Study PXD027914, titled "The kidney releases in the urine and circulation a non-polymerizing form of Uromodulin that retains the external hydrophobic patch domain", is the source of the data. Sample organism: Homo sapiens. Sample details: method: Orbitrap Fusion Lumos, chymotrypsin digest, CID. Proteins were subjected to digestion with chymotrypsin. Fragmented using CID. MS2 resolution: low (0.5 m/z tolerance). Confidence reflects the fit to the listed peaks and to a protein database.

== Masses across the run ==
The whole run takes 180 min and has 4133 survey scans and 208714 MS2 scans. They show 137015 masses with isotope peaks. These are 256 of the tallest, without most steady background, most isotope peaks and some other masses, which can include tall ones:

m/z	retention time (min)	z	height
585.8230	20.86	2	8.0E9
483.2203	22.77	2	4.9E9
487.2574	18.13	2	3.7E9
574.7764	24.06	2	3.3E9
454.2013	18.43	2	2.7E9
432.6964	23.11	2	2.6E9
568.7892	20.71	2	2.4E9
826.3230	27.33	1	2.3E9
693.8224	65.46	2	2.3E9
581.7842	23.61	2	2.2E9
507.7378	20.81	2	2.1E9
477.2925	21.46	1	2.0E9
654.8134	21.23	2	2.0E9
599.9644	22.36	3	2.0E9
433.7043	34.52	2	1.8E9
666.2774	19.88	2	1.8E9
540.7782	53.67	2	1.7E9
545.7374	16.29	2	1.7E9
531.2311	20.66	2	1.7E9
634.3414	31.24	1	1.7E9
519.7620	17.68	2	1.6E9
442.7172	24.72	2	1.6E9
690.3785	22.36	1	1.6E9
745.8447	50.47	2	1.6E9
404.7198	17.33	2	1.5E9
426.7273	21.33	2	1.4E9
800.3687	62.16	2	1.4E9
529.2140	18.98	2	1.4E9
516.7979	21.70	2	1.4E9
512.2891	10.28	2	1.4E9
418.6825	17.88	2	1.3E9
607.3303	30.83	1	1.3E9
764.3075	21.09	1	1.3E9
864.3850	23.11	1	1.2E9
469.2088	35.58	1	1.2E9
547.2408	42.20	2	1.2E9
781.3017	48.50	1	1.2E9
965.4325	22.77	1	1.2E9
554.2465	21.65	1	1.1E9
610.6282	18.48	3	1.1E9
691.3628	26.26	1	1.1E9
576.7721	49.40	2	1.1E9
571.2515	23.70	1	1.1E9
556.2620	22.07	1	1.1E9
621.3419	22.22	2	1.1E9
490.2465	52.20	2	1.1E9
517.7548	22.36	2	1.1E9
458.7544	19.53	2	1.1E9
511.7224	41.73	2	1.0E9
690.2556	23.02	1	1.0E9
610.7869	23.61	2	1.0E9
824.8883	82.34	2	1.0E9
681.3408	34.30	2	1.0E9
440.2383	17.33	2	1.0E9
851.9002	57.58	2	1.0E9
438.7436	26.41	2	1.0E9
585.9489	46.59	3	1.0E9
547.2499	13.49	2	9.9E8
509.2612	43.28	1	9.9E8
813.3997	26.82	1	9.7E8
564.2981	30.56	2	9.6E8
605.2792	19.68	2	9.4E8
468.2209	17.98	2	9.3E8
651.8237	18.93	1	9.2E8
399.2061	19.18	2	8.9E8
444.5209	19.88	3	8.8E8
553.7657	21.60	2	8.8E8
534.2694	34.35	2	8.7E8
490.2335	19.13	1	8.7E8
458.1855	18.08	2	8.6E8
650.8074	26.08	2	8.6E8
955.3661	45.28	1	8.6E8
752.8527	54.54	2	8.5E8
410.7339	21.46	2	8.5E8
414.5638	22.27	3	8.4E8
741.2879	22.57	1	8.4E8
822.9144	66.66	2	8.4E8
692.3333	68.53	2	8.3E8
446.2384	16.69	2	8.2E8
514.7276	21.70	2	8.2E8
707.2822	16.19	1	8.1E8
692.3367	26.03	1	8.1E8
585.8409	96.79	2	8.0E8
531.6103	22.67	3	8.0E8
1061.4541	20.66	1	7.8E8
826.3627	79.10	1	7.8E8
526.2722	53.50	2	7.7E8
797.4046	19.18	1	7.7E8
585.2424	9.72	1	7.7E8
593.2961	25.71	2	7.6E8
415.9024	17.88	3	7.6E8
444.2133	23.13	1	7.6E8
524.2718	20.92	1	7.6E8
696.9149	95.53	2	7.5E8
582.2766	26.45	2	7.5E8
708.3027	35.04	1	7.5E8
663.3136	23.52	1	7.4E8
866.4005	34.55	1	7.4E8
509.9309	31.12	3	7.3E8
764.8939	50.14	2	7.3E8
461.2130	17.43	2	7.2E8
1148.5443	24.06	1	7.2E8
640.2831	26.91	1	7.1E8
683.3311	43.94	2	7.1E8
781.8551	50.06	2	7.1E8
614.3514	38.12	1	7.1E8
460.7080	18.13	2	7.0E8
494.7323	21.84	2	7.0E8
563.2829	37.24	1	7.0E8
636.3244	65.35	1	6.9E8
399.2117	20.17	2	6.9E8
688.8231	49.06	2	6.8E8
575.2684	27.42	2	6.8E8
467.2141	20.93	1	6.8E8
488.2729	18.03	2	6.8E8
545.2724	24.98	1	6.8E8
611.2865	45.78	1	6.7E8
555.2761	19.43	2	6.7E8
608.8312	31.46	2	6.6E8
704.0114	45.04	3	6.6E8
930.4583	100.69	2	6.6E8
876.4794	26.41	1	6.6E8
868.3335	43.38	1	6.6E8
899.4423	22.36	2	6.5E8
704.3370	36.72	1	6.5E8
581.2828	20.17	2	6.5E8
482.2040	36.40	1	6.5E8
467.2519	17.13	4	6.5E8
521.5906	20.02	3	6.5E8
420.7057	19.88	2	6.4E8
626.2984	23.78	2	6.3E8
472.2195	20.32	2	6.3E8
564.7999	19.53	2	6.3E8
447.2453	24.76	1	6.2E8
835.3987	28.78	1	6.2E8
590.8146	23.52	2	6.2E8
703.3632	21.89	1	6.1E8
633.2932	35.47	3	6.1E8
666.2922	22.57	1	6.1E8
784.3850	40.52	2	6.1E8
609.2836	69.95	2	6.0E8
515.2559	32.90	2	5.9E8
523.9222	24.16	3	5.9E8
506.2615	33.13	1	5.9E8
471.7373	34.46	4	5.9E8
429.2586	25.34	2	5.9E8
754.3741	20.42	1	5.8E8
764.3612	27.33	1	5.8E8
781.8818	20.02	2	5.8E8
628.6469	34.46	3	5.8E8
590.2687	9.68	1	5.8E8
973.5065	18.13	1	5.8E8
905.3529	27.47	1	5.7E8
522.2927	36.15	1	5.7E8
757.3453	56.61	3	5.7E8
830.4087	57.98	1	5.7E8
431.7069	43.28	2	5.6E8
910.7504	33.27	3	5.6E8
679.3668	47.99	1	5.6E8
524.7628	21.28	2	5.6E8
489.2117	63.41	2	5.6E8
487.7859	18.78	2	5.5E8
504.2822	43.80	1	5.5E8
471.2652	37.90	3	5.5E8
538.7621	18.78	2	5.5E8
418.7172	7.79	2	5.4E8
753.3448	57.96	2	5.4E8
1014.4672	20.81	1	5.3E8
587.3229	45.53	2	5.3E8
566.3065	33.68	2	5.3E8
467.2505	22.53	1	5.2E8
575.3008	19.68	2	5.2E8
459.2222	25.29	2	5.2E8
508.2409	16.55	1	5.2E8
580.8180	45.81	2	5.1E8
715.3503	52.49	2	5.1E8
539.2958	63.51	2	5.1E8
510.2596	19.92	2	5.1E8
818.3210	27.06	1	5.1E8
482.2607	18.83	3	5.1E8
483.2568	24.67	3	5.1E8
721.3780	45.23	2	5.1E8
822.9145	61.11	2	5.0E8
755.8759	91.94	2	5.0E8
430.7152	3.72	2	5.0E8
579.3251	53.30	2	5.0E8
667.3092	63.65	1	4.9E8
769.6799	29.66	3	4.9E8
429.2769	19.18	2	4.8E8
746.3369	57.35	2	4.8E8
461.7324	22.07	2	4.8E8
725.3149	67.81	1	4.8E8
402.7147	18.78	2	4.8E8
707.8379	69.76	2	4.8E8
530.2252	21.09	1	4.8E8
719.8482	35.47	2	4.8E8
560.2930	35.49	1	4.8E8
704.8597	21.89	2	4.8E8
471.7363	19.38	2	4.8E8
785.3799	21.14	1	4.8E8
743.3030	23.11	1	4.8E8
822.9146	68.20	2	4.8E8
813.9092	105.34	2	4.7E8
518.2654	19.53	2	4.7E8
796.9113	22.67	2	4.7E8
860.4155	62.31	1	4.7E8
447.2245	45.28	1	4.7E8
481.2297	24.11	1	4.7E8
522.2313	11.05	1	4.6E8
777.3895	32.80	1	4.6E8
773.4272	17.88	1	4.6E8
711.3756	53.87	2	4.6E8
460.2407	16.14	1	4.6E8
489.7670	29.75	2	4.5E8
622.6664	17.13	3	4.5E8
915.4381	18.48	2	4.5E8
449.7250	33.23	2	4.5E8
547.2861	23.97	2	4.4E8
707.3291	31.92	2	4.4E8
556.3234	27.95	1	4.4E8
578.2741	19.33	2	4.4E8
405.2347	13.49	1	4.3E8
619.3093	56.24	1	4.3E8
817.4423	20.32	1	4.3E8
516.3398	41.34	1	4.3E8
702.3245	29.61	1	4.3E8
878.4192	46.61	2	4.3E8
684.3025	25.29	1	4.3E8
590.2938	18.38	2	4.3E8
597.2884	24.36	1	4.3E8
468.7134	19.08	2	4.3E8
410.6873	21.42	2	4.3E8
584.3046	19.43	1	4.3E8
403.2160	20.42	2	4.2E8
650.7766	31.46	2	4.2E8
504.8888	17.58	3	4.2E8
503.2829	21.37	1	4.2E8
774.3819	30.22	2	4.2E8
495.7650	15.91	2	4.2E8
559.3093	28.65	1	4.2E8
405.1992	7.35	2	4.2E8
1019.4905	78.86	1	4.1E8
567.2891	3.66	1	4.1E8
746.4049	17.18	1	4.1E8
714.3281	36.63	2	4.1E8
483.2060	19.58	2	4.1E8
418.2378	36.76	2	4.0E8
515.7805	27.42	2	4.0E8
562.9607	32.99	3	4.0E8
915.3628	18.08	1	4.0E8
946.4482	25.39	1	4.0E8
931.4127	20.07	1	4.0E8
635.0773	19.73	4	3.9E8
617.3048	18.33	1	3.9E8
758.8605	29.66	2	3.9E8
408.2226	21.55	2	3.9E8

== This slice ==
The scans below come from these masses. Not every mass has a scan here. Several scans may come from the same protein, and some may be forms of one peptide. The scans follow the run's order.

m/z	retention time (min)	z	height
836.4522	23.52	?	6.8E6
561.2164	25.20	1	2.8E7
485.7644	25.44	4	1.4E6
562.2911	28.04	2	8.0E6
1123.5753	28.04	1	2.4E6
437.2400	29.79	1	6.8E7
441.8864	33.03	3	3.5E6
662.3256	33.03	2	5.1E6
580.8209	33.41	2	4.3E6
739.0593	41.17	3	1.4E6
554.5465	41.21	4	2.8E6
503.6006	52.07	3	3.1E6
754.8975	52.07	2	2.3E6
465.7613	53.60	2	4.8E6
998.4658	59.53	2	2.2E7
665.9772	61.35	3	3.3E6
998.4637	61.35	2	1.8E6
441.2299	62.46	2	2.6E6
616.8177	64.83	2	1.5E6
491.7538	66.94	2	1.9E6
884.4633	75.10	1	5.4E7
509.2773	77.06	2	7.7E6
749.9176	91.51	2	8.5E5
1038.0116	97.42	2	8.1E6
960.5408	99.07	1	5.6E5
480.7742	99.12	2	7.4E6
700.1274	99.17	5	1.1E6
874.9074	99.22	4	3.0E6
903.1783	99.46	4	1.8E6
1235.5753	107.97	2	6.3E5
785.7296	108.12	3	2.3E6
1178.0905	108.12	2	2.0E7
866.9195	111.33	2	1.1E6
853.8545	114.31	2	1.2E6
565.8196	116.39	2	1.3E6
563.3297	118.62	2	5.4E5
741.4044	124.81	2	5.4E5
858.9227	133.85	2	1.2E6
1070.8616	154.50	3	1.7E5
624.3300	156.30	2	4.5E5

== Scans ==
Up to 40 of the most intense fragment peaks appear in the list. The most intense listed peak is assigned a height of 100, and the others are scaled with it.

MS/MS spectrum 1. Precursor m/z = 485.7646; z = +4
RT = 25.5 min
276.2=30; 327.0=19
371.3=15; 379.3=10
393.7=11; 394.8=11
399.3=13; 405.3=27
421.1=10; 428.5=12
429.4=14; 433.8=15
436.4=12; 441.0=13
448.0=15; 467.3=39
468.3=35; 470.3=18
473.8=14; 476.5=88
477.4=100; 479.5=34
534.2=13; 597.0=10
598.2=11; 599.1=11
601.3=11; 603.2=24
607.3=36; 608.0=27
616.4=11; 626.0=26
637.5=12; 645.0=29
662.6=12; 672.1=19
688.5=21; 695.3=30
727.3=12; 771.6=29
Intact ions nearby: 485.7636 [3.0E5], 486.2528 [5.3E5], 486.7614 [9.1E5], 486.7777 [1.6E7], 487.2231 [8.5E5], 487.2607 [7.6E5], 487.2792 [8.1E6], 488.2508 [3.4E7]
Peak annotations: 607.3 is y(11)++; 672.1 is y(12)++; 771.6 is y(14)++; 399.3 is b(4); 470.3 is b(5); 645.0 is b(12)++; 688.5 is b(13)++
Peptide candidates:
1. KNGVAQEPVHLDSPAIKH, probable, 90%
From: Alpha-1B-glycoprotein (A1BG, P04217)

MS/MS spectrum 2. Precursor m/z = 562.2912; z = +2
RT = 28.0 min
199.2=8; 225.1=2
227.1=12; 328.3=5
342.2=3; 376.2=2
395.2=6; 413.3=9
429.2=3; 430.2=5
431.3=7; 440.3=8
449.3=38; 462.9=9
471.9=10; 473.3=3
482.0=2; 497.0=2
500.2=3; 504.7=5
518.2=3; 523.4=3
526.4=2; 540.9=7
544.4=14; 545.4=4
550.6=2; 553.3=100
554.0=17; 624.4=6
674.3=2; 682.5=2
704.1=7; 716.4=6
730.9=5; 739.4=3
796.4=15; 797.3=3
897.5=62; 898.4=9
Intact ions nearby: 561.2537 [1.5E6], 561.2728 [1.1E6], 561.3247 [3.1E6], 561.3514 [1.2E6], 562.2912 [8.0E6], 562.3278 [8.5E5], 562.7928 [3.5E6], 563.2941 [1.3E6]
Peak annotations: 395.2 is y(3); 523.4 is y(4); 624.4 is y(5); 739.4 is y(6); 796.4 is y(7); 897.5 is y(8); 449.3 is y(8)++; 227.1 is b(2); 328.3 is b(3); 500.2 is b(5); 471.9 is b(9)++; 462.9 is b(9)-H2O++; 199.2 is a(2); 553.3 is precursor-H2O++; 797.3 is y(7) isotope; 898.4 is y(8) isotope
Peptide candidates:
1. LLTGDTQGRY, confident, 99%
From: Alpha-1B-glycoprotein (A1BG, P04217)

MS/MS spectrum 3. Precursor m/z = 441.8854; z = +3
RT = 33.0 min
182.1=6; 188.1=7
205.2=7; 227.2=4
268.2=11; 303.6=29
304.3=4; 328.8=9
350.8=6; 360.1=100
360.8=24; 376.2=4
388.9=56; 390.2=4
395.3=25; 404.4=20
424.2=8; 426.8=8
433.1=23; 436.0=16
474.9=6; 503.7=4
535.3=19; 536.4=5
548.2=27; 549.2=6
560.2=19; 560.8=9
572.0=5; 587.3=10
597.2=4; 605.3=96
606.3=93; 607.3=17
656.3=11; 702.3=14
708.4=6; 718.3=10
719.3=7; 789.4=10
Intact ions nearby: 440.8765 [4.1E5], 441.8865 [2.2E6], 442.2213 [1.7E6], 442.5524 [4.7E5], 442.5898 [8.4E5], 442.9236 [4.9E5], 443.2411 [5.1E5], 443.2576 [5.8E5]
Peak annotations: 182.1 is y(1); 376.2 is y(3); 433.1 is y(4); 548.2 is y(5); 605.3 is y(6); 718.3 is y(7); 789.4 is y(8); 395.3 is y(8)++; 535.3 is b(5); 268.2 is b(5)++; 388.9 is b(8)++; 474.9 is b(10)++; 503.7 is b(11)++; 572.0 is b(12)++; 350.8 is y(7)-H2O++; 360.1 is b(7)++ or y(7)++; 536.4 is b(5) isotope; 549.2 is y(5) isotope
Peptide candidates:
1. HLNAVALGDGGHY, confident, 99%
From: Alpha-1B-glycoprotein (A1BG, P04217)

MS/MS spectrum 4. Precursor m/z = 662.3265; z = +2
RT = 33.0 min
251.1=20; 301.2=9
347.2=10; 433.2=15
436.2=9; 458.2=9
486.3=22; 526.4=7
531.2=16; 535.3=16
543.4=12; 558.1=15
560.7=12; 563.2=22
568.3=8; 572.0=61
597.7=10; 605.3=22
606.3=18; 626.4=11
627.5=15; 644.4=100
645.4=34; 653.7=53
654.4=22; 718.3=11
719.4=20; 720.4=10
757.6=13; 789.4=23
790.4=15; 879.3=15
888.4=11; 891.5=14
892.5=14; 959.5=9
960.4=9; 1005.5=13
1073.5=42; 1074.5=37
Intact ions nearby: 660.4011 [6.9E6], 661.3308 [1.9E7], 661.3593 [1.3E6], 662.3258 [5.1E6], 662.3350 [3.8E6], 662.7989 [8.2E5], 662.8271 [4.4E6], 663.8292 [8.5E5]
Same neutral mass as scan 3, in a different charge state and at about the same time. Recurring here: that scan's b(5), b(12)++, y(4), y(6), y(7) and y(8).
Peak annotations: 433.2 is y(4); 605.3 is y(6); 718.3 is y(7); 789.4 is y(8); 888.4 is y(9); 959.5 is y(10); 1073.5 is y(11); 251.1 is b(2); 436.2 is b(4); 535.3 is b(5); 719.4 is b(7); 891.5 is b(9); 1005.5 is b(11); 572.0 is b(12)++; 301.2 is y(2)-H2O; 531.2 is y(5)-NH3; 347.2 is b(3)-H2O; 653.7 is precursor-H2O++; 720.4 is b(7) isotope; 790.4 is y(8) isotope
Peptide candidates:
1. HLNAVALGDGGHY, confident, 99%
From: Alpha-1B-glycoprotein (A1BG, P04217)

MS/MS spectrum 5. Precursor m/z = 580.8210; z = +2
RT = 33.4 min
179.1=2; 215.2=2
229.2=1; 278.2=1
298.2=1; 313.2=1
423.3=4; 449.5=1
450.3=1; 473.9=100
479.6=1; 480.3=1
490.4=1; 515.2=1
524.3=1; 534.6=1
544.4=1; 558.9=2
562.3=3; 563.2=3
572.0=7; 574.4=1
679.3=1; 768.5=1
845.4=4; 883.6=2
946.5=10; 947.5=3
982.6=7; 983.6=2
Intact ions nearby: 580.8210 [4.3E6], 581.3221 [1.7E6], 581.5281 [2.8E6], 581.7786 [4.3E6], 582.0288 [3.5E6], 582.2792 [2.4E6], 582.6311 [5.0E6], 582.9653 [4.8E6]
Peak annotations: 179.1 is y(1); 946.5 is y(9); 473.9 is y(9)++; 215.2 is b(2); 883.6 is b(9); 982.6 is b(10); 572.0 is precursor-H2O++; 947.5 is y(9) isotope; 983.6 is b(10) isotope
Peptide candidates:
1. ITPGLKTTAVC(cam), confident, 99%
From: Alpha-1B-glycoprotein (A1BG, P04217)

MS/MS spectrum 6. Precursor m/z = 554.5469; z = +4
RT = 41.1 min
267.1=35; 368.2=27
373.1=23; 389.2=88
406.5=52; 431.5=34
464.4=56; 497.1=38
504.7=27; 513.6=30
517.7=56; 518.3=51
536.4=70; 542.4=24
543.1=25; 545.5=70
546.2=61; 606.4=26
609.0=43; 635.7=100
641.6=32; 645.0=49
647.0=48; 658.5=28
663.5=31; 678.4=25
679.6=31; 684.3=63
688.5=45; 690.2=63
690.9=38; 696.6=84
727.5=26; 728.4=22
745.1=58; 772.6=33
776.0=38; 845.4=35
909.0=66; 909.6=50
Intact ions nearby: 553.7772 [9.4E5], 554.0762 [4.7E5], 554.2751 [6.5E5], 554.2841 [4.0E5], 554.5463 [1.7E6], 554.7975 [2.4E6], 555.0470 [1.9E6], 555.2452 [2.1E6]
Against scan 1, the neutral mass is about 275.13 Da heavier. The peaks in common include scan 1's b(12)++ and b(13)++. Shifted by that mass, divided by the ion's charge: that scan's y(11)++ to 745.1 (y(13)++ here), y(14)++ to 909.0 (y(16)++ here).
Peak annotations: 647.0 is y(11)++; 745.1 is y(13)++; 497.1 is y(13)+++; 909.0 is y(16)++; 606.4 is y(16)+++; 658.5 is y(18)+++; 727.5 is b(7); 645.0 is b(12)++; 688.5 is b(13)++; 772.6 is b(15)++; 641.6 is b(18)+++; 684.3 is b(19)+++; 542.4 is y(4)-NH3; 696.6 is y(12)++ or y(19)+++
Peptide candidates:
1. KNGVAQEPVHLDSPAIKHQF, confident, 99%
From: Alpha-1B-glycoprotein (A1BG, P04217)

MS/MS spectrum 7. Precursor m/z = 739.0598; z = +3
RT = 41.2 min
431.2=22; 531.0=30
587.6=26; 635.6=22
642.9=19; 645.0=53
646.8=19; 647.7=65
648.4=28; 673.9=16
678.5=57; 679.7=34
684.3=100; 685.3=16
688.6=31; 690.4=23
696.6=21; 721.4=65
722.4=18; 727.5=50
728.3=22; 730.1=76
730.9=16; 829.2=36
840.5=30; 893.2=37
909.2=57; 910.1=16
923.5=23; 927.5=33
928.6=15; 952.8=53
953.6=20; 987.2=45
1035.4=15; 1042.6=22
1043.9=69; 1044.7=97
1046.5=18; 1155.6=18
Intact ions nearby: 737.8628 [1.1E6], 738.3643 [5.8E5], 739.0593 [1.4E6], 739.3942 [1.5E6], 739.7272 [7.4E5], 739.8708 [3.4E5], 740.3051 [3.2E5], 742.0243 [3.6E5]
Same neutral mass as scan 6, at another charge and at about the same time. Recurring here: scan 6's b(7), b(12)++, b(13)++, b(19)+++, y(11)++ and y(16)++.
Peak annotations: 431.2 is y(3); 840.5 is y(7); 927.5 is y(8); 1042.6 is y(9); 1155.6 is y(10); 646.8 is y(11)++; 909.2 is y(16)++; 987.2 is y(18)++; 1043.9 is y(19)++; 727.5 is b(7); 923.5 is b(9); 531.0 is b(10)++; 587.6 is b(11)++; 645.0 is b(12)++; 688.6 is b(13)++; 829.2 is b(16)++; 893.2 is b(17)++; 684.3 is b(19)+++; 696.6 is y(12)++ or y(19)+++; 728.3 is b(7) isotope; 928.6 is y(8) isotope
Peptide candidates:
1. KNGVAQEPVHLDSPAIKHQF, confident, 99%
From: Alpha-1B-glycoprotein (A1BG, P04217)

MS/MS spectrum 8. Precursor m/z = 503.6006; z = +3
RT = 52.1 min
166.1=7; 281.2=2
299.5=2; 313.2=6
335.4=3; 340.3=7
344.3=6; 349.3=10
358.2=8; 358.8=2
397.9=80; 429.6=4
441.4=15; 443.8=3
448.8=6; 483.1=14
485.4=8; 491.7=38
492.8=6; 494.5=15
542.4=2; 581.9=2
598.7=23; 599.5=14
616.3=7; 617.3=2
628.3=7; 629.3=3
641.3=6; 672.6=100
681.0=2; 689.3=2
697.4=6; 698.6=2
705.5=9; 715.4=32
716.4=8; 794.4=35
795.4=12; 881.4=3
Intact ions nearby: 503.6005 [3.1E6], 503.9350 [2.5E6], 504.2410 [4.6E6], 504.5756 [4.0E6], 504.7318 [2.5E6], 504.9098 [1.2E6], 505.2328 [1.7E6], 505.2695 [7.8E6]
Peak annotations: 166.1 is y(1); 313.2 is y(2); 794.4 is y(6); 397.9 is y(6)++; 881.4 is y(7); 441.4 is y(7)++; 491.7 is y(8)++; 705.5 is y(12)++; 628.3 is b(6); 715.4 is b(7); 358.2 is b(7)++; 542.4 is b(10)++; 598.7 is b(11)++; 672.6 is b(12)++; 349.3 is y(5)++ or b(7)-H2O++; 483.1 is y(8)-H2O++ or y(8)-NH3++; 629.3 is b(6) isotope; 716.4 is b(7) isotope; 795.4 is y(6) isotope
Peptide candidates:
1. VPRSSTSPDRIFF, confident, 99%
From: Alpha-1B-glycoprotein (A1BG, P04217)

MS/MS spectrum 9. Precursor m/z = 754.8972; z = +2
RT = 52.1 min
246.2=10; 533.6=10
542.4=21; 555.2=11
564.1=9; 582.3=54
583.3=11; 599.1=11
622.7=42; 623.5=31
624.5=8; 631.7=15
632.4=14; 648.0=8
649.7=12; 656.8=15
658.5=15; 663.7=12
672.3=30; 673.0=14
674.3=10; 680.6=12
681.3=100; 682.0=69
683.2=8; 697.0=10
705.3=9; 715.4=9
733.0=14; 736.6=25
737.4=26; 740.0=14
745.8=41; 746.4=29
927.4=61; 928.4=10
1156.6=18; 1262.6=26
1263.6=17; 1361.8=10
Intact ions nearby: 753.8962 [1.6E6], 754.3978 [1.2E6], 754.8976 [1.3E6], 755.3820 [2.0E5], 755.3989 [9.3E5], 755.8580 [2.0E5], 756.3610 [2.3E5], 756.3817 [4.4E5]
Same neutral mass as scan 8, in a different charge state and at about the same time. The peaks in common include that scan's b(7), b(10)++, b(11)++, b(12)++ and y(12)++.
Peak annotations: 582.3 is y(4); 1156.6 is y(10); 656.8 is y(11)++; 705.3 is y(12)++; 715.4 is b(7); 927.4 is b(9); 542.4 is b(10)++; 599.1 is b(11)++; 672.3 is b(12)++; 648.0 is y(11)-H2O++; 745.8 is precursor-H2O++; 583.3 is y(4) isotope; 928.4 is b(9) isotope
Peptide candidates:
1. VPRSSTSPDRIFF, confident, 99%
From: Alpha-1B-glycoprotein (A1BG, P04217)

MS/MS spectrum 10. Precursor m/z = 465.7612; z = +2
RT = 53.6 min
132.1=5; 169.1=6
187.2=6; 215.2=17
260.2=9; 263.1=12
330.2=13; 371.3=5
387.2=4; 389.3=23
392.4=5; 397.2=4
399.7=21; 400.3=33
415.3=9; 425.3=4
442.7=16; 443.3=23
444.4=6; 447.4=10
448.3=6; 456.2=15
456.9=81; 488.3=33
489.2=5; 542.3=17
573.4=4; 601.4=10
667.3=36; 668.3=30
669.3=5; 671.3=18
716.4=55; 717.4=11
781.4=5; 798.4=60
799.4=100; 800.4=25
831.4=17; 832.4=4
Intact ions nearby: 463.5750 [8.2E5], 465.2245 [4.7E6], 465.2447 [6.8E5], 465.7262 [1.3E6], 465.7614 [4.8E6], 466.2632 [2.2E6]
Peak annotations: 132.1 is y(1); 260.2 is y(2); 389.3 is y(3); 488.3 is y(4); 601.4 is y(5); 716.4 is y(6); 831.4 is y(7); 215.2 is b(2); 330.2 is b(3); 443.3 is b(4); 542.3 is b(5); 671.3 is b(6); 799.4 is b(7); 400.3 is b(7)++; 371.3 is y(3)-H2O; 425.3 is b(4)-H2O; 781.4 is b(7)-H2O; 187.2 is a(2); 415.3 is a(4); 456.9 is precursor-H2O++; 444.4 is b(4) isotope; 489.2 is y(4) isotope; 717.4 is y(6) isotope; 800.4 is b(7) isotope; 832.4 is y(7) isotope
Peptide candidates:
1. VDDLVEKL, confident, 98%
From: N-acetylglucosamine-6-sulfatase (GNS, P15586)

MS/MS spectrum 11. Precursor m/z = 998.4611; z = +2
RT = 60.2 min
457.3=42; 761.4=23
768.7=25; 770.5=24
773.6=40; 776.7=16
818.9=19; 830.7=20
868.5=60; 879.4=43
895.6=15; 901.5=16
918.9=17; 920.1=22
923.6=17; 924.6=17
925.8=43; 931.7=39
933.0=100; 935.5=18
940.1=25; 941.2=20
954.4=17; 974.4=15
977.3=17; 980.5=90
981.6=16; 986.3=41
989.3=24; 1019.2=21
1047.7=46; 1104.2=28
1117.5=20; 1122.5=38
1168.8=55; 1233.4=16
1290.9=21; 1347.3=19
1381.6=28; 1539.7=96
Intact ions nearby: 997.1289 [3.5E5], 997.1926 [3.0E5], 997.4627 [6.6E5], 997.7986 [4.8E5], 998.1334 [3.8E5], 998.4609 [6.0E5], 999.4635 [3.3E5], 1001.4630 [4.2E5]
Peak annotations: 457.3 is y(4); 1117.5 is y(11); 879.4 is b(7); 1122.5 is b(9); 1381.6 is b(12); 1539.7 is b(14); 818.9 is b(15)++; 868.5 is b(16)++; 933.0 is b(17)++; 770.5 is b(14)++ or y(8)-NH3; 989.3 is precursor-H2O++
Peptide candidates:
1. RLHDNQN(deam)GWSGDSAPVEL, likely, 80%
2. RLHDN(deam)QNGWSGDSAPVEL, unlikely, 5%
These differ only in where the modification sits.
From: Alpha-1B-glycoprotein (A1BG, P04217)

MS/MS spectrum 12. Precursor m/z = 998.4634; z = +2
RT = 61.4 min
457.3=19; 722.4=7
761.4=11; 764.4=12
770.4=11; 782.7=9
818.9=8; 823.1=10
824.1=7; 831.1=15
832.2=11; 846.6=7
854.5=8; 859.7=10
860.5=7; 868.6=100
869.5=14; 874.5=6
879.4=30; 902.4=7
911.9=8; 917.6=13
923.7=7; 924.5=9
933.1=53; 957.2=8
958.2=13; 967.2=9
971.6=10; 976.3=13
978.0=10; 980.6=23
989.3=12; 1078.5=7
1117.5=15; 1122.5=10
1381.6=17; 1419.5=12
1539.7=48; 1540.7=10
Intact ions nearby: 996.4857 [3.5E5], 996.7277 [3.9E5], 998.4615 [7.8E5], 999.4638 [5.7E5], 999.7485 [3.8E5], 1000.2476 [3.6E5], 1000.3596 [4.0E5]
Peak annotations: 457.3 is y(4); 874.5 is y(9); 1117.5 is y(11); 764.4 is b(6); 879.4 is b(7); 1122.5 is b(9); 1381.6 is b(12); 1539.7 is b(14); 818.9 is b(15)++; 868.6 is b(16)++; 933.1 is b(17)++; 770.4 is b(14)++ or y(8)-NH3; 989.3 is precursor-H2O++; 1540.7 is b(14) isotope
Peptide candidates:
1. RLHDNQN(deam)GWSGDSAPVEL, probable, 85%
From: Alpha-1B-glycoprotein (A1BG, P04217)

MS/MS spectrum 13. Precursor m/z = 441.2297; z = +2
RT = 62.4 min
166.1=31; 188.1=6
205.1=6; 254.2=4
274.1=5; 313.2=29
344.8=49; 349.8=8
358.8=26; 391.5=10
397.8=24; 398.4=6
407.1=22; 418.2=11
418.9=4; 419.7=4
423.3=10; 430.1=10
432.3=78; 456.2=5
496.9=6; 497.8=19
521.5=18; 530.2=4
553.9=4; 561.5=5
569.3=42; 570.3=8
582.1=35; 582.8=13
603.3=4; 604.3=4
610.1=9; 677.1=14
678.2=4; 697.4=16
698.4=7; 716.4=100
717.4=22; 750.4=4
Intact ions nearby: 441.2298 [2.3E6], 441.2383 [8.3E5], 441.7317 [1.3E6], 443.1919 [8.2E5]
Relative to scan 8, the neutral mass is about 627.34 Da lighter. Shared peaks include that scan's y(1), y(2) and y(6)++. Moved by the same mass, divided by the ion's charge: that scan's b(12)++ to 358.8 (b(6)++ here).
Peak annotations: 166.1 is y(1); 313.2 is y(2); 697.4 is y(5); 397.8 is y(6)++; 456.2 is b(4); 569.3 is b(5); 716.4 is b(6); 358.8 is b(6)++; 432.3 is precursor-H2O++; 570.3 is b(5) isotope; 717.4 is b(6) isotope
Peptide candidates:
1. SPDRIFF, confident, 99%
From: Alpha-1B-glycoprotein (A1BG, P04217)

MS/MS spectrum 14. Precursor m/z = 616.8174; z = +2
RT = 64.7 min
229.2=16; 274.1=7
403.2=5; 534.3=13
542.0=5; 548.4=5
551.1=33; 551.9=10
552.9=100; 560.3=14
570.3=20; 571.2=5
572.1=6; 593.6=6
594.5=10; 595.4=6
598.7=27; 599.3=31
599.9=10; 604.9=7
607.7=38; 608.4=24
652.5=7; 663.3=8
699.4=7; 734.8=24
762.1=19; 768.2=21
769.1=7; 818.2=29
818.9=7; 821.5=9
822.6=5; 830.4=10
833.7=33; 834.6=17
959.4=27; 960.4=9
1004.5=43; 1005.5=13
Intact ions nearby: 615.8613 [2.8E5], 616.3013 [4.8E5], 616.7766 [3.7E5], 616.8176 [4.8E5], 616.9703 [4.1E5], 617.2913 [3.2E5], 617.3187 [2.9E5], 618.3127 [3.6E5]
Peak annotations: 229.2 is y(2); 594.5 is y(5); 821.5 is y(8); 552.9 is y(11)++; 1004.5 is b(11); 607.7 is precursor-H2O++; 822.6 is y(8) isotope; 1005.5 is b(11) isotope
Peptide candidates:
1. GAPDAGGLEHVPL, confident, 99%
From: N-acetylglucosamine-6-sulfatase (GNS, P15586)

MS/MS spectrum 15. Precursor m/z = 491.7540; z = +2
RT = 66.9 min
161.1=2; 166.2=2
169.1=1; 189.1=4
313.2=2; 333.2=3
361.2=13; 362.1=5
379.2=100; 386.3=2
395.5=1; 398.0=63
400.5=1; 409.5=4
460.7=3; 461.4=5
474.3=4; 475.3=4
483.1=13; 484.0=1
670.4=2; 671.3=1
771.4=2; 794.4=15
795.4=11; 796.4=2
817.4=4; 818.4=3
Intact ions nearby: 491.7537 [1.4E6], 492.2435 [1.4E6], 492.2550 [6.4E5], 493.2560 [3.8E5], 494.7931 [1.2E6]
Against scan 13, this peptide measures about 101.05 Da heavier. Shared peaks include scan 13's y(1), y(2) and y(6)++. Moved by the same mass: that scan's b(5) to 670.4 (b(6) here), b(6) to 817.4 (b(7) here).
Peak annotations: 166.2 is y(1); 313.2 is y(2); 794.4 is y(6); 398.0 is y(6)++; 189.1 is b(2); 670.4 is b(6); 817.4 is b(7); 161.1 is a(2); 483.1 is precursor-H2O++
Peptide candidates:
1. TSPDRIFF, likely, 70%
From: Alpha-1B-glycoprotein (A1BG, P04217), if the peptide is right

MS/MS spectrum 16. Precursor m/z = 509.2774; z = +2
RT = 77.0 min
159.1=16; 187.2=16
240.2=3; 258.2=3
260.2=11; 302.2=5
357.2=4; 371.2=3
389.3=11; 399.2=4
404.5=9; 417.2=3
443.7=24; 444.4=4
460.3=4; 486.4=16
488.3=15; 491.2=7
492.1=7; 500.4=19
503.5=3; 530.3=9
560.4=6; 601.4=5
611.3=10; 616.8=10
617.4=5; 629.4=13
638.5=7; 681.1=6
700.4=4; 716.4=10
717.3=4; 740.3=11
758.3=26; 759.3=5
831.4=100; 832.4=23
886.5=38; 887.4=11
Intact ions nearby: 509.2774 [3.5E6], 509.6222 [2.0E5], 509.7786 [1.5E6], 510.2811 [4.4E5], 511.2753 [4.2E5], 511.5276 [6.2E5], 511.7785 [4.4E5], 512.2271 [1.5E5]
Against scan 10, this peptide measures about 87.03 Da heavier. Shared peaks include scan 10's y(2), y(3), y(4), y(6) and y(7). Shifted by that mass: that scan's b(2) to 302.2 (b(3) here), b(3) to 417.2 (b(4) here), b(4) to 530.3 (b(5) here), b(5) to 629.4 (b(6) here), b(6) to 758.3 (b(7) here).
Peak annotations: 260.2 is y(2); 389.3 is y(3); 488.3 is y(4); 716.4 is y(6); 831.4 is y(7); 187.2 is b(2); 302.2 is b(3); 417.2 is b(4); 530.3 is b(5); 629.4 is b(6); 758.3 is b(7); 886.5 is b(8); 443.7 is b(8)++; 371.2 is y(3)-H2O; 399.2 is b(4)-H2O; 611.3 is b(6)-H2O; 740.3 is b(7)-H2O; 159.1 is a(2); 500.4 is precursor-H2O++; 717.3 is y(6) isotope; 759.3 is b(7) isotope; 832.4 is y(7) isotope; 887.4 is b(8) isotope
Peptide candidates:
1. SVDDLVEKL, confident, 99%
From: N-acetylglucosamine-6-sulfatase (GNS, P15586)

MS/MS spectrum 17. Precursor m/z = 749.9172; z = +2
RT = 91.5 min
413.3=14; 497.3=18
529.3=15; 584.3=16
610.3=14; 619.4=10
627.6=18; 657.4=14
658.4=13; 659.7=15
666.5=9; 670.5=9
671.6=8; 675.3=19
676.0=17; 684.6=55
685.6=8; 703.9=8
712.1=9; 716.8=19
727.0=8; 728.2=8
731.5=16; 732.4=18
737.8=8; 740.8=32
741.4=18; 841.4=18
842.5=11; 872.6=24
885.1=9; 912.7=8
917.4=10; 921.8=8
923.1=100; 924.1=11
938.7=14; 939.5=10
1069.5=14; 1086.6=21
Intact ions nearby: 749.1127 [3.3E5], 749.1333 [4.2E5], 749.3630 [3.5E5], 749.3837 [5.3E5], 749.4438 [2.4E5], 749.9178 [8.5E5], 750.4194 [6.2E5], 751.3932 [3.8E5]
Peak annotations: 413.3 is y(4); 872.6 is y(8); 627.6 is b(5); 1086.6 is b(9); 684.6 is b(12)++; 610.3 is b(5)-NH3; 1069.5 is b(9)-NH3; 740.8 is precursor-H2O++
Peptide candidates:
1. QKIQEPNTFPAIL, probable, 90%
From: N-acetylglucosamine-6-sulfatase (GNS, P15586)

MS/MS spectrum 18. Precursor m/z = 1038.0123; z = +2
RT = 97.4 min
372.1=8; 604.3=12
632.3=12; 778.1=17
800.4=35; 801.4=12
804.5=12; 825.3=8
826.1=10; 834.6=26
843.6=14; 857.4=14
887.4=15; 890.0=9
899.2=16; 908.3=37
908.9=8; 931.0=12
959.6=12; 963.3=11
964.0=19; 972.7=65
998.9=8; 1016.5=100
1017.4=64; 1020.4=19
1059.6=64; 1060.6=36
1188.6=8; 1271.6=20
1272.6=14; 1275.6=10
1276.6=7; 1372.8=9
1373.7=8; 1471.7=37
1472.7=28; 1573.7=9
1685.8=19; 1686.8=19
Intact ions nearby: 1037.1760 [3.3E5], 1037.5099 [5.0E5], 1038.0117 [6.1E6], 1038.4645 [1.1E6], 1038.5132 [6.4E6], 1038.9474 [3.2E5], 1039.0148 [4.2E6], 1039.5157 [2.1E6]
Peak annotations: 604.3 is y(5); 804.5 is y(7); 1059.6 is y(10); 1188.6 is y(11); 1275.6 is y(12); 800.4 is b(8); 887.4 is b(9); 1016.5 is b(10); 1271.6 is b(13); 1372.8 is b(14); 1471.7 is b(15); 1685.8 is b(17); 843.6 is b(17)++; 908.3 is b(18)++; 972.7 is b(19)++; 372.1 is y(3)-H2O; 857.4 is y(8)-H2O; 801.4 is b(8) isotope; 1017.4 is b(10) isotope; 1060.6 is y(10) isotope; 1272.6 is b(13) isotope; 1276.6 is y(12) isotope; 1373.7 is b(14) isotope; 1472.7 is b(15) isotope; 1686.8 is b(17) isotope
Peptide candidates:
1. RTDGEGALSEPSATVTIEEL, probable, 90%
From: Alpha-1B-glycoprotein (A1BG, P04217)

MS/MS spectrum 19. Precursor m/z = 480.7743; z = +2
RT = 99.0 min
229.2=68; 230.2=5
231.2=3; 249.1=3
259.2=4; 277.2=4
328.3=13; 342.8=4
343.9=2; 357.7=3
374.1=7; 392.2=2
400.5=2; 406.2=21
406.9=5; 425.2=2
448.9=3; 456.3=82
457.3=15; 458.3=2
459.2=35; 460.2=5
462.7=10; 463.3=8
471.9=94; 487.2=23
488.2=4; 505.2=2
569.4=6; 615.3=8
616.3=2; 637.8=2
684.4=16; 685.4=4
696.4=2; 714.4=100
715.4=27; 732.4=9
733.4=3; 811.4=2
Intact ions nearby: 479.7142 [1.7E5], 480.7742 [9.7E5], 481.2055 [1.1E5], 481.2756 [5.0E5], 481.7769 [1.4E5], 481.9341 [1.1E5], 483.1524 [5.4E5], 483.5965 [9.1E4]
Peak annotations: 229.2 is y(2); 328.3 is y(3); 456.3 is y(4); 569.4 is y(5); 684.4 is y(6); 342.8 is y(6)++; 277.2 is b(2); 392.2 is b(3); 505.2 is b(4); 732.4 is b(6); 259.2 is b(2)-H2O; 374.1 is b(3)-H2O; 487.2 is b(4)-H2O; 615.3 is b(5)-H2O; 714.4 is b(6)-H2O; 811.4 is b(7)-H2O; 406.2 is b(7)-H2O++; 249.1 is a(2); 471.9 is precursor-H2O++; 457.3 is y(4) isotope; 685.4 is y(6) isotope; 733.4 is b(6) isotope
Peptide candidates:
1. EFDIKVPL, confident, 99%
From: N-acetylglucosamine-6-sulfatase (GNS, P15586)

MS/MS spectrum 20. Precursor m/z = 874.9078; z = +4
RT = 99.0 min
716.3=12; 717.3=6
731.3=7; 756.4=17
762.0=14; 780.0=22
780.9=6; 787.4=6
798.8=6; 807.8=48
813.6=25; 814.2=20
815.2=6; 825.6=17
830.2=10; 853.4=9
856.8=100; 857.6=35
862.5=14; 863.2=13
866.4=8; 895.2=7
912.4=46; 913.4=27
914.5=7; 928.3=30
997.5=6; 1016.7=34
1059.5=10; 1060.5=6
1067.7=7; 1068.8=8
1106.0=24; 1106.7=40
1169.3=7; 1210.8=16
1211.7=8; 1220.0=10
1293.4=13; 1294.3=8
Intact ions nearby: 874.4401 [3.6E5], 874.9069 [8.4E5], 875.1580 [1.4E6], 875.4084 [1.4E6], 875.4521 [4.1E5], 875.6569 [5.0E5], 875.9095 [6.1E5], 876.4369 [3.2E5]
Peak annotations: 716.3 is y(6); 912.4 is y(8); 1059.5 is y(9); 1016.7 is y(18)++; 756.4 is b(19)+++; 1169.3 is b(20)++; 780.0 is b(20)+++; 1220.0 is b(21)++; 813.6 is b(21)+++; 1293.4 is b(22)++; 1210.8 is b(21)-H2O++; 862.5 is b(22)+++ or b(7)-H2O; 717.3 is y(6) isotope; 913.4 is y(8) isotope; 1060.5 is y(9) isotope
Peptide candidates:
1. RREGDHEFLEVPEAQEDVEATFPVHQPGN(deam)Y, likely, 70%
2. RREGDHEFLEVPEAQEDVEATFPVHQ(deam)PGNY, unlikely, 15%
These differ only in where the modification sits.
From: Alpha-1B-glycoprotein (A1BG, P04217), if the peptide is right

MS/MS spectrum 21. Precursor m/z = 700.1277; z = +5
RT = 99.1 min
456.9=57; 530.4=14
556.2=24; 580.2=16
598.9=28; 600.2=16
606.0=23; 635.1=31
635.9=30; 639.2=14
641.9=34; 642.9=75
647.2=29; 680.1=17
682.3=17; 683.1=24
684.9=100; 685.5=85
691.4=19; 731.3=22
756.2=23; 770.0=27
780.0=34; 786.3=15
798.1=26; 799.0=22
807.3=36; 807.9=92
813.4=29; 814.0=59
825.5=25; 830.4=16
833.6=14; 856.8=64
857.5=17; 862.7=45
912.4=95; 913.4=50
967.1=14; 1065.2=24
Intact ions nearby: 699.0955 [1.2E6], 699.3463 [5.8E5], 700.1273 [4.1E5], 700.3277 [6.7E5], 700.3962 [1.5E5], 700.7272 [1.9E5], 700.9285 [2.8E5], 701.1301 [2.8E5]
Peak annotations: 912.4 is y(8); 456.9 is y(8)++; 530.4 is y(9)++; 1065.2 is y(19)++; 684.9 is b(11)++; 833.6 is b(14)++; 598.9 is b(15)+++; 641.9 is b(16)+++; 756.2 is b(19)+++; 780.0 is b(20)+++; 862.7 is b(22)+++; 913.4 is y(8) isotope
Peptide candidates:
1. RREGDHEFLEVPEAQEDVEATFPVHQPGN(deam)Y, likely, 65%
2. RREGDHEFLEVPEAQEDVEATFPVHQ(deam)PGNY, unlikely, 15%
These differ only in where the modification sits.
From: Alpha-1B-glycoprotein (A1BG, P04217), if the peptide is right

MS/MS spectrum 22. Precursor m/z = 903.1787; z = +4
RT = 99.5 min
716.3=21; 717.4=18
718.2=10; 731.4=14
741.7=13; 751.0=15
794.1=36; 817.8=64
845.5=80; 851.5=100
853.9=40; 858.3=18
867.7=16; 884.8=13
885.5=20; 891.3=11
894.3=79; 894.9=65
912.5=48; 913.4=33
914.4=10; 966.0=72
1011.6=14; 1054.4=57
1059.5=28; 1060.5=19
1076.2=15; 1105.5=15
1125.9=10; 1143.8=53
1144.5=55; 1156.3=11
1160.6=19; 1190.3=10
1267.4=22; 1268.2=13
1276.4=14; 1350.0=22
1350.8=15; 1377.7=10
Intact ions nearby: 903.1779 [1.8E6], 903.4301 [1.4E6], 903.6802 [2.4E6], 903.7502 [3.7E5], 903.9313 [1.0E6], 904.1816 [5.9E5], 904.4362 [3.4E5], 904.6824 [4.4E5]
Peak annotations: 716.3 is y(6); 912.5 is y(8); 1059.5 is y(9); 1160.6 is y(10); 741.7 is b(12)++; 1076.2 is b(18)++; 1125.9 is b(19)++; 751.0 is b(19)+++; 1190.3 is b(20)++; 794.1 is b(20)+++; 817.8 is b(21)+++; 1276.4 is b(22)++; 851.5 is b(22)+++; 1350.0 is b(23)++; 1143.8 is b(30)+++; 1105.5 is b(29)+++ or y(20)-H2O++; 913.4 is y(8) isotope; 1060.5 is y(9) isotope
Peptide candidates:
1. LRREGDHEFLEVPEAQEDVEATFPVHQPGN(deam)Y, likely, 70%
2. LRREGDHEFLEVPEAQEDVEATFPVHQ(deam)PGNY, unlikely, 15%
These differ only in where the modification sits.
From: Alpha-1B-glycoprotein (A1BG, P04217)

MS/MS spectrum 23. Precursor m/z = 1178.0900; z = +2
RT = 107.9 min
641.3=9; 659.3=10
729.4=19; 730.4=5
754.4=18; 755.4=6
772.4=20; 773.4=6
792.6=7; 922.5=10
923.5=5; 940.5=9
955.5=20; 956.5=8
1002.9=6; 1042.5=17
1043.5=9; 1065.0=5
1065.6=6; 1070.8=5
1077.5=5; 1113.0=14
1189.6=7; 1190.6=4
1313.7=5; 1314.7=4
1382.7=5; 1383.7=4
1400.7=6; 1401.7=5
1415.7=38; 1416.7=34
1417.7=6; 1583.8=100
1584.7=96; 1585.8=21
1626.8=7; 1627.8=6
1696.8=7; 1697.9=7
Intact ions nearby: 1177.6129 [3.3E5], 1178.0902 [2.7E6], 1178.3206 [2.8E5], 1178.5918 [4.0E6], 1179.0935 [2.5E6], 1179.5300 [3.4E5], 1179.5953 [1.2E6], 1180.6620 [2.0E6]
Peak annotations: 729.4 is y(7); 955.5 is y(9); 1042.5 is y(10); 1189.6 is y(11); 1415.7 is y(13); 1583.8 is y(15); 792.6 is y(15)++; 1696.8 is y(16); 1065.0 is y(20)++; 659.3 is b(6); 772.4 is b(7); 940.5 is b(9); 1313.7 is b(12); 1400.7 is b(13); 1626.8 is b(15); 641.3 is b(6)-H2O; 754.4 is b(7)-H2O; 922.5 is b(9)-H2O; 1382.7 is b(13)-H2O; 730.4 is y(7) isotope; 773.4 is b(7) isotope; 956.5 is y(9) isotope; 1043.5 is y(10) isotope; 1190.6 is y(11) isotope; 1314.7 is b(12) isotope; 1401.7 is b(13) isotope; 1416.7 is y(13) isotope; 1584.7 is y(15) isotope; 1627.8 is b(15) isotope; 1697.9 is y(16) isotope
Peptide candidates:
1. ILSDETLPAPEFSPEPESGRAL, probable, 90%
From: Alpha-1B-glycoprotein (A1BG, P04217)

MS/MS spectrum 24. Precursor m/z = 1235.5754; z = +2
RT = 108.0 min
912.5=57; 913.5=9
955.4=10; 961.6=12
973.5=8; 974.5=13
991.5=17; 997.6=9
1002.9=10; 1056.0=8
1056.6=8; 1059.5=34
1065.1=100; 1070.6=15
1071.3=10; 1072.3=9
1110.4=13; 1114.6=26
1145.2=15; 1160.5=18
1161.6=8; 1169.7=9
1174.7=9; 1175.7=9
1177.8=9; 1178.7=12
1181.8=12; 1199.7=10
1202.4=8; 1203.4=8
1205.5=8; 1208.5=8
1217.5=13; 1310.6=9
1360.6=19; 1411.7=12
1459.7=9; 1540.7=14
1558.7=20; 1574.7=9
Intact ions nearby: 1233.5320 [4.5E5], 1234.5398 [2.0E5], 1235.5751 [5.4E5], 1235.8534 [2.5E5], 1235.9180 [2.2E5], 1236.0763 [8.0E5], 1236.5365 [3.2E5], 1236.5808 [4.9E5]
Peak annotations: 912.5 is y(8); 1059.5 is y(9); 1160.5 is y(10); 1360.6 is y(12); 1459.7 is y(13); 1574.7 is y(14); 1065.1 is y(19)++; 1114.6 is y(20)++; 1110.4 is b(10); 1310.6 is b(12); 1411.7 is b(13); 1558.7 is b(14); 1145.2 is b(21)++; 1540.7 is b(14)-H2O; 913.5 is y(8) isotope; 1161.6 is y(10) isotope
Peptide candidates:
1. LEVPEAQEDVEATFPVHQPGN(deam)Y, likely, 65%
2. LEVPEAQEDVEATFPVHQ(deam)PGNY, unlikely, 15%
These differ only in where the modification sits.
From: Alpha-1B-glycoprotein (A1BG, P04217), if the peptide is right

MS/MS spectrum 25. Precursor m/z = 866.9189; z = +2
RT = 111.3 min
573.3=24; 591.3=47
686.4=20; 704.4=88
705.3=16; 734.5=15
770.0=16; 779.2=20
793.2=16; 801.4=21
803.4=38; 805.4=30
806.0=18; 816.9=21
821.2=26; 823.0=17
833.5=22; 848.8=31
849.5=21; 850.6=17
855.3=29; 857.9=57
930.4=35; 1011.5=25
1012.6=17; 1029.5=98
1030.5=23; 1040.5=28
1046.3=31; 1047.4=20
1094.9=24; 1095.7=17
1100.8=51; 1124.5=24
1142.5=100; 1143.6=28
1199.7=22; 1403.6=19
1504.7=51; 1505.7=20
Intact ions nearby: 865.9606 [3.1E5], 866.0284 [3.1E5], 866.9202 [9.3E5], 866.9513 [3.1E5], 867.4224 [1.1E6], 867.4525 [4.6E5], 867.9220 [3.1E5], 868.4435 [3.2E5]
Peak annotations: 591.3 is y(6); 704.4 is y(7); 803.4 is y(8); 686.4 is b(6); 801.4 is b(7); 930.4 is b(8); 1029.5 is b(9); 1142.5 is b(10); 1199.7 is b(11); 1403.6 is b(13); 1504.7 is b(14); 573.3 is y(6)-H2O; 1011.5 is b(9)-H2O; 1124.5 is b(10)-H2O; 857.9 is precursor-H2O++; 705.3 is y(7) isotope; 1012.6 is b(9)-H2O isotope; 1030.5 is b(9) isotope; 1143.6 is b(10) isotope; 1505.7 is b(14) isotope
Peptide candidates:
1. LLTDDQDEVLGGM(ox)TPL, confident, 99%
From: N-acetylglucosamine-6-sulfatase (GNS, P15586)

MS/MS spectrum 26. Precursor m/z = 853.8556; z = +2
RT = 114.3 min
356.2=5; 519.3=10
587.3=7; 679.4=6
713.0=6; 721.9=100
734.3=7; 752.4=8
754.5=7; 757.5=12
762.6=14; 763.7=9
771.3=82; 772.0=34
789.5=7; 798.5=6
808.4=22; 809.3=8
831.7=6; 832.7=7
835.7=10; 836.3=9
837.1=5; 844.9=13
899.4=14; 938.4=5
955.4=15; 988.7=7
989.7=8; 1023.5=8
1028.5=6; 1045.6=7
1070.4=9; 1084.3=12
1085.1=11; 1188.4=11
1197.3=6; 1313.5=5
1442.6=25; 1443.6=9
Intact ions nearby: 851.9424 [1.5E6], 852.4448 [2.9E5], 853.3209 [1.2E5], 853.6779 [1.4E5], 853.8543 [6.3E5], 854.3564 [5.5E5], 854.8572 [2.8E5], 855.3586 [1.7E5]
Peak annotations: 752.4 is y(6); 899.4 is y(7); 1028.5 is y(8); 1188.4 is y(9); 356.2 is b(3); 519.3 is b(4); 679.4 is b(5); 808.4 is b(6); 955.4 is b(7); 1070.4 is b(8); 1313.5 is b(10); 1442.6 is b(11); 734.3 is y(6)-H2O; 938.4 is b(7)-NH3; 844.9 is precursor-H2O++; 809.3 is b(6) isotope; 1443.6 is b(11) isotope
Peptide candidates:
1. NLQYC(cam)EFDDQEVF, confident, 99%
From: N-acetylglucosamine-6-sulfatase (GNS, P15586)

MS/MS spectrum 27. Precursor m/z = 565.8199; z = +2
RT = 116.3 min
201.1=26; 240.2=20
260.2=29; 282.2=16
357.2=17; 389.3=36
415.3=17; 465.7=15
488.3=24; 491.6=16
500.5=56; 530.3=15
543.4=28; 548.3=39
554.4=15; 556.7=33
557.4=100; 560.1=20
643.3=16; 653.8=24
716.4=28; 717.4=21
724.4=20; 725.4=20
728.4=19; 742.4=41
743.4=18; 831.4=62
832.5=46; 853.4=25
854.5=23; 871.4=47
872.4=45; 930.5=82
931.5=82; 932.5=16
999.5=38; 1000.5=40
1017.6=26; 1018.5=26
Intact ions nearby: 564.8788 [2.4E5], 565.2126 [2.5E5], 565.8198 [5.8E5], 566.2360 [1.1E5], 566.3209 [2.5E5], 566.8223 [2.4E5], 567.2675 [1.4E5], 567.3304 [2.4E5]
Relative to scan 16, the neutral mass is about 113.08 Da heavier. Recurring here: that scan's y(2), y(3), y(4), y(6) and y(7). Shifted by that mass: scan 16's b(3) to 415.3 (b(4) here), b(4) to 530.3 (b(5) here), b(5) to 643.3 (b(6) here), b(6) to 742.4 (b(7) here), b(7) to 871.4 (b(8) here).
Peak annotations: 260.2 is y(2); 389.3 is y(3); 488.3 is y(4); 716.4 is y(6); 831.4 is y(7); 930.5 is y(8); 465.7 is y(8)++; 1017.6 is y(9); 201.1 is b(2); 415.3 is b(4); 530.3 is b(5); 643.3 is b(6); 742.4 is b(7); 871.4 is b(8); 999.5 is b(9); 282.2 is b(3)-H2O; 724.4 is b(7)-H2O; 853.4 is b(8)-H2O; 500.5 is b(9)++ or y(9)-H2O++; 556.7 is precursor-H2O++; 743.4 is b(7) isotope
Peptide candidates:
1. LSVDDLVEKL, confident, 99%
From: N-acetylglucosamine-6-sulfatase (GNS, P15586)

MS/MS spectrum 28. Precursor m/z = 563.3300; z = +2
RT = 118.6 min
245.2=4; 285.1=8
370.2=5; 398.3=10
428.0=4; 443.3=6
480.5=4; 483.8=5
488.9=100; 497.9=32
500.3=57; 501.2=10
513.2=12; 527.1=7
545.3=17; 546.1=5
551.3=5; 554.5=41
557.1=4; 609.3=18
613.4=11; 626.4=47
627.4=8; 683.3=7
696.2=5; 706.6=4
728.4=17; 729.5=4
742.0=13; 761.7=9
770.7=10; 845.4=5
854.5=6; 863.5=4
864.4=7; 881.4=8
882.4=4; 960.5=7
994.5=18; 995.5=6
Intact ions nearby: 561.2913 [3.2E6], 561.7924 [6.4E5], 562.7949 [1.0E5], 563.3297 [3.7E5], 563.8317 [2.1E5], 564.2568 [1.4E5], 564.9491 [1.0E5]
Peak annotations: 245.2 is y(2); 443.3 is y(4); 500.3 is y(5); 613.4 is y(6); 728.4 is y(7); 285.1 is b(3); 398.3 is b(4); 513.2 is b(5); 626.4 is b(6); 683.3 is b(7); 881.4 is b(9); 994.5 is b(10); 609.3 is b(6)-NH3; 863.5 is b(9)-H2O; 864.4 is b(9)-NH3; 370.2 is a(4); 554.5 is precursor-H2O++; 501.2 is y(5) isotope; 627.4 is b(6) isotope; 729.5 is y(7) isotope; 882.4 is b(9) isotope; 995.5 is b(10) isotope
Peptide candidates:
1. VANIDLGPTIL, confident, 99%
From: N-acetylglucosamine-6-sulfatase (GNS, P15586)

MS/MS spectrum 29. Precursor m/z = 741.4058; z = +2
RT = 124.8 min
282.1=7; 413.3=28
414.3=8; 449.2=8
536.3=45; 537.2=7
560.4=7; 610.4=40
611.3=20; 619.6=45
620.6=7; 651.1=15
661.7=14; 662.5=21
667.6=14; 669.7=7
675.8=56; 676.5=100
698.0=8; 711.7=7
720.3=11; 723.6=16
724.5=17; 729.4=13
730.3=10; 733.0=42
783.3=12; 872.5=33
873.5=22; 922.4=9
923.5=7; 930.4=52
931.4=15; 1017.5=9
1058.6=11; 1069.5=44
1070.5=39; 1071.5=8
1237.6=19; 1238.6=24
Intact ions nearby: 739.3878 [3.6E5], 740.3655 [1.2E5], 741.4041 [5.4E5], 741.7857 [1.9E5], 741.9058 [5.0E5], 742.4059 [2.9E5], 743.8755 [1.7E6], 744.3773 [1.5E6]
Relative to scan 17, the neutral mass is about 17.02 Da lighter. Shared peaks include scan 17's y(4) and y(8). Moved by the same mass, divided by the ion's charge: scan 17's b(5) to 610.4, b(9) to 1069.5, b(12)++ to 675.8.
Peak annotations: 413.3 is y(4); 560.4 is y(5); 872.5 is y(8); 610.4 is b(5); 922.4 is b(8); 1069.5 is b(9); 1237.6 is b(11); 619.6 is b(11)++; 675.8 is b(12)++; 414.3 is y(4) isotope; 611.3 is b(5) isotope; 873.5 is y(8) isotope; 923.5 is b(8) isotope
Peptide candidates:
1. (pyro)-QKIQEPNTFPAIL, confident, 99%
From: N-acetylglucosamine-6-sulfatase (GNS, P15586)

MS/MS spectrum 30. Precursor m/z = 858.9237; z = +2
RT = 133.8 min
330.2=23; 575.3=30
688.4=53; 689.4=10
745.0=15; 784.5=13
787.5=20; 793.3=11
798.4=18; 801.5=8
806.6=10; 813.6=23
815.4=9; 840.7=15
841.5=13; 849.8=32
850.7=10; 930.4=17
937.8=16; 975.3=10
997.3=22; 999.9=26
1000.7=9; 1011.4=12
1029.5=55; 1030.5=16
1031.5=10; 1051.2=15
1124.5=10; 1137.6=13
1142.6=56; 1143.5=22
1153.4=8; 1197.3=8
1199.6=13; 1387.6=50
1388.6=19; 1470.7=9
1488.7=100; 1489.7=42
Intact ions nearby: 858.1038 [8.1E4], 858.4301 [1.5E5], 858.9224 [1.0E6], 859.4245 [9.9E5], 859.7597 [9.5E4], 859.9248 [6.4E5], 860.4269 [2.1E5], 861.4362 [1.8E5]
Against scan 25, this peptide measures about 15.99 Da lighter. Recurring here: that scan's b(7), b(8), b(9), b(10) and b(11). Moved by the same mass: scan 25's b(13) to 1387.6, b(14) to 1488.7, y(6) to 575.3, y(7) to 688.4, y(8) to 787.5.
Peak annotations: 330.2 is y(3); 575.3 is y(6); 688.4 is y(7); 787.5 is y(8); 1031.5 is y(10); 801.5 is b(7); 930.4 is b(8); 1029.5 is b(9); 1142.6 is b(10); 1199.6 is b(11); 1387.6 is b(13); 1488.7 is b(14); 1011.4 is b(9)-H2O; 1124.5 is b(10)-H2O; 1470.7 is b(14)-H2O; 849.8 is precursor-H2O++; 689.4 is y(7) isotope; 1030.5 is b(9) isotope; 1143.5 is b(10) isotope; 1388.6 is b(13) isotope; 1489.7 is b(14) isotope
Peptide candidates:
1. LLTDDQDEVLGGMTPL, confident, 99%
From: N-acetylglucosamine-6-sulfatase (GNS, P15586)

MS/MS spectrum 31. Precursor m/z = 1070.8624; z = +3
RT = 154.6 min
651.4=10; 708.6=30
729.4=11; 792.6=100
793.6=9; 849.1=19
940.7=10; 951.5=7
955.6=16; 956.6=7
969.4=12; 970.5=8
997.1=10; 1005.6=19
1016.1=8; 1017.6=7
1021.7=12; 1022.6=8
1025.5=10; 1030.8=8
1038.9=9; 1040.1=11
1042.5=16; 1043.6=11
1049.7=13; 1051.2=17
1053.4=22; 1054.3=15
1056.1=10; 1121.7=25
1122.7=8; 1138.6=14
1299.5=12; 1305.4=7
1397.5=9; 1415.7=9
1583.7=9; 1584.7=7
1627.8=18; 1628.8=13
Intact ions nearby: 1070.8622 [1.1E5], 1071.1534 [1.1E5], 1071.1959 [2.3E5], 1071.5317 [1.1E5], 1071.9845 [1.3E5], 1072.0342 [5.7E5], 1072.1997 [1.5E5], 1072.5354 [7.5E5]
Compared with scan 23, the neutral mass is about 855.40 Da heavier. The peaks in common include scan 23's y(7), y(10), y(13), y(15) and y(15)++. Shifted by that mass: scan 23's b(7) to 1627.8 (b(16) here).
Peak annotations: 729.4 is y(7); 1042.5 is y(10); 1415.7 is y(13); 708.6 is y(13)++; 1583.7 is y(15); 792.6 is y(15)++; 849.1 is y(16)++; 1021.7 is y(19)++; 1121.7 is y(21)++; 1299.5 is y(24)++; 1397.5 is y(26)++; 969.4 is b(10); 1627.8 is b(16); 1025.5 is y(10)-NH3; 1056.1 is y(20)-H2O++; 951.5 is b(10)-H2O; 955.6 is y(9) or y(18)-NH3++; 970.5 is b(10) isotope; 1043.6 is y(10) isotope; 1584.7 is y(15) isotope; 1628.8 is b(16) isotope
Peptide candidates:
1. SGDSAPVELILSDETLPAPEFSPEPESGRAL, probable, 90%
From: Alpha-1B-glycoprotein (A1BG, P04217)

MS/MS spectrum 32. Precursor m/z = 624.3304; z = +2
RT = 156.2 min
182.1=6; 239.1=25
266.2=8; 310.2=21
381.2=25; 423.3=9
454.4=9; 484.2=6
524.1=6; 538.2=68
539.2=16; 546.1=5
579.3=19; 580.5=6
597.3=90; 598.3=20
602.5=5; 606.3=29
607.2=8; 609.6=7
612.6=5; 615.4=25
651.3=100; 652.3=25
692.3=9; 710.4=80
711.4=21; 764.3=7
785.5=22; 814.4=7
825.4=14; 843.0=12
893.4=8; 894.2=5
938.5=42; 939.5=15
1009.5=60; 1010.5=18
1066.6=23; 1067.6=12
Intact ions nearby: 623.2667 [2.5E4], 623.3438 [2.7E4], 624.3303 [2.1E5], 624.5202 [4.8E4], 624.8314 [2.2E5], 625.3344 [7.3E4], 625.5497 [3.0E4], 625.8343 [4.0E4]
Peak annotations: 182.1 is y(1); 239.1 is y(2); 310.2 is y(3); 423.3 is y(4); 538.2 is y(5); 651.3 is y(6); 764.3 is y(7); 484.2 is b(5); 597.3 is b(6); 710.4 is b(7); 825.4 is b(8); 938.5 is b(9); 1009.5 is b(10); 1066.6 is b(11); 579.3 is b(6)-H2O; 692.3 is b(7)-H2O; 615.4 is precursor-H2O++; 539.2 is y(5) isotope; 580.5 is b(6)-H2O isotope; 598.3 is b(6) isotope; 652.3 is y(6) isotope; 711.4 is b(7) isotope; 939.5 is b(9) isotope; 1010.5 is b(10) isotope; 1067.6 is b(11) isotope
Peptide candidates:
1. DLGPTILDIAGY, confident, 99%
From: N-acetylglucosamine-6-sulfatase (GNS, P15586)

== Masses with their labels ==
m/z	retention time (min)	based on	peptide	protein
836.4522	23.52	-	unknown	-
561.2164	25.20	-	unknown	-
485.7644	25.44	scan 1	KNGVAQEPVHLDSPAIKH	A1BG
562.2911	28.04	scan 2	LLTGDTQGRY	A1BG
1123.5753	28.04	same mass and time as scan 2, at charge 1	LLTGDTQGRY	A1BG
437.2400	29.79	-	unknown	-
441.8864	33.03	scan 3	HLNAVALGDGGHY	A1BG
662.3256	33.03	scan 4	HLNAVALGDGGHY	A1BG
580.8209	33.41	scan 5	ITPGLKTTAVC(cam)	A1BG
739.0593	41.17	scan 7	KNGVAQEPVHLDSPAIKHQF	A1BG
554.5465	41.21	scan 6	KNGVAQEPVHLDSPAIKHQF	A1BG
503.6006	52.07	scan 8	VPRSSTSPDRIFF	A1BG
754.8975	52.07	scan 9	VPRSSTSPDRIFF	A1BG
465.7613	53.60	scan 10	VDDLVEKL	GNS
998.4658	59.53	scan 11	RLHDNQN(deam)GWSGDSAPVEL (site uncertain)	A1BG
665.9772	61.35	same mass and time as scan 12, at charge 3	RLHDNQN(deam)GWSGDSAPVEL	A1BG
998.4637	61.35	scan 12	RLHDNQN(deam)GWSGDSAPVEL	A1BG
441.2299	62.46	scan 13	SPDRIFF	A1BG
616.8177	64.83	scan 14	GAPDAGGLEHVPL	GNS
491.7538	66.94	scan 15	TSPDRIFF (uncertain)	A1BG, if the peptide is right
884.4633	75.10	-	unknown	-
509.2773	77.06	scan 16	SVDDLVEKL	GNS
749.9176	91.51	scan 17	QKIQEPNTFPAIL	GNS
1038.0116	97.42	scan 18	RTDGEGALSEPSATVTIEEL	A1BG
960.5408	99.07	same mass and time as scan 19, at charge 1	EFDIKVPL	GNS
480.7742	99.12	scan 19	EFDIKVPL	GNS
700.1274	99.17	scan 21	RREGDHEFLEVPEAQEDVEATFPVHQPGN(deam)Y (uncertain)	A1BG, if the peptide is right
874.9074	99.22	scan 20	RREGDHEFLEVPEAQEDVEATFPVHQPGN(deam)Y (uncertain)	A1BG, if the peptide is right
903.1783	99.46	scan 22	LRREGDHEFLEVPEAQEDVEATFPVHQPGN(deam)Y (site uncertain)	A1BG
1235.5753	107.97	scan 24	LEVPEAQEDVEATFPVHQPGN(deam)Y (uncertain)	A1BG, if the peptide is right
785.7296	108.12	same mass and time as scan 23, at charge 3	ILSDETLPAPEFSPEPESGRAL	A1BG
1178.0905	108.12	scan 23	ILSDETLPAPEFSPEPESGRAL	A1BG
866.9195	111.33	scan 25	LLTDDQDEVLGGM(ox)TPL	GNS
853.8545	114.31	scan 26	NLQYC(cam)EFDDQEVF	GNS
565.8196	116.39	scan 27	LSVDDLVEKL	GNS
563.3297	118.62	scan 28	VANIDLGPTIL	GNS
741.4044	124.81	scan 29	(pyro)-QKIQEPNTFPAIL	GNS
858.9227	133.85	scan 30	LLTDDQDEVLGGMTPL	GNS
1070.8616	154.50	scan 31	SGDSAPVELILSDETLPAPEFSPEPESGRAL	A1BG
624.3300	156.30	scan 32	DLGPTILDIAGY	GNS

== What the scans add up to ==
- Scans 1, 2, 3, 4, 5, 6, 7, 8, 9, 11, 12, 13, 18, 22, 23 and 31: 12 peptides of Alpha-1B-glycoprotein (A1BG, P04217). These scans cover residues 62-91, 129-139, 150-180, 185-204, 252-277 and 282-321 of its 495 residues. Scans 15, 20, 21 and 24 may belong here too.
- Scans 10, 14, 16, 17, 19, 25, 26, 27, 28, 29, 30 and 32: 10 peptides of N-acetylglucosamine-6-sulfatase (GNS, P15586). These scans cover residues 52-67, 124-136, 155-167, 297-306, 345-352, 369-384 and 463-475 of its 552 residues.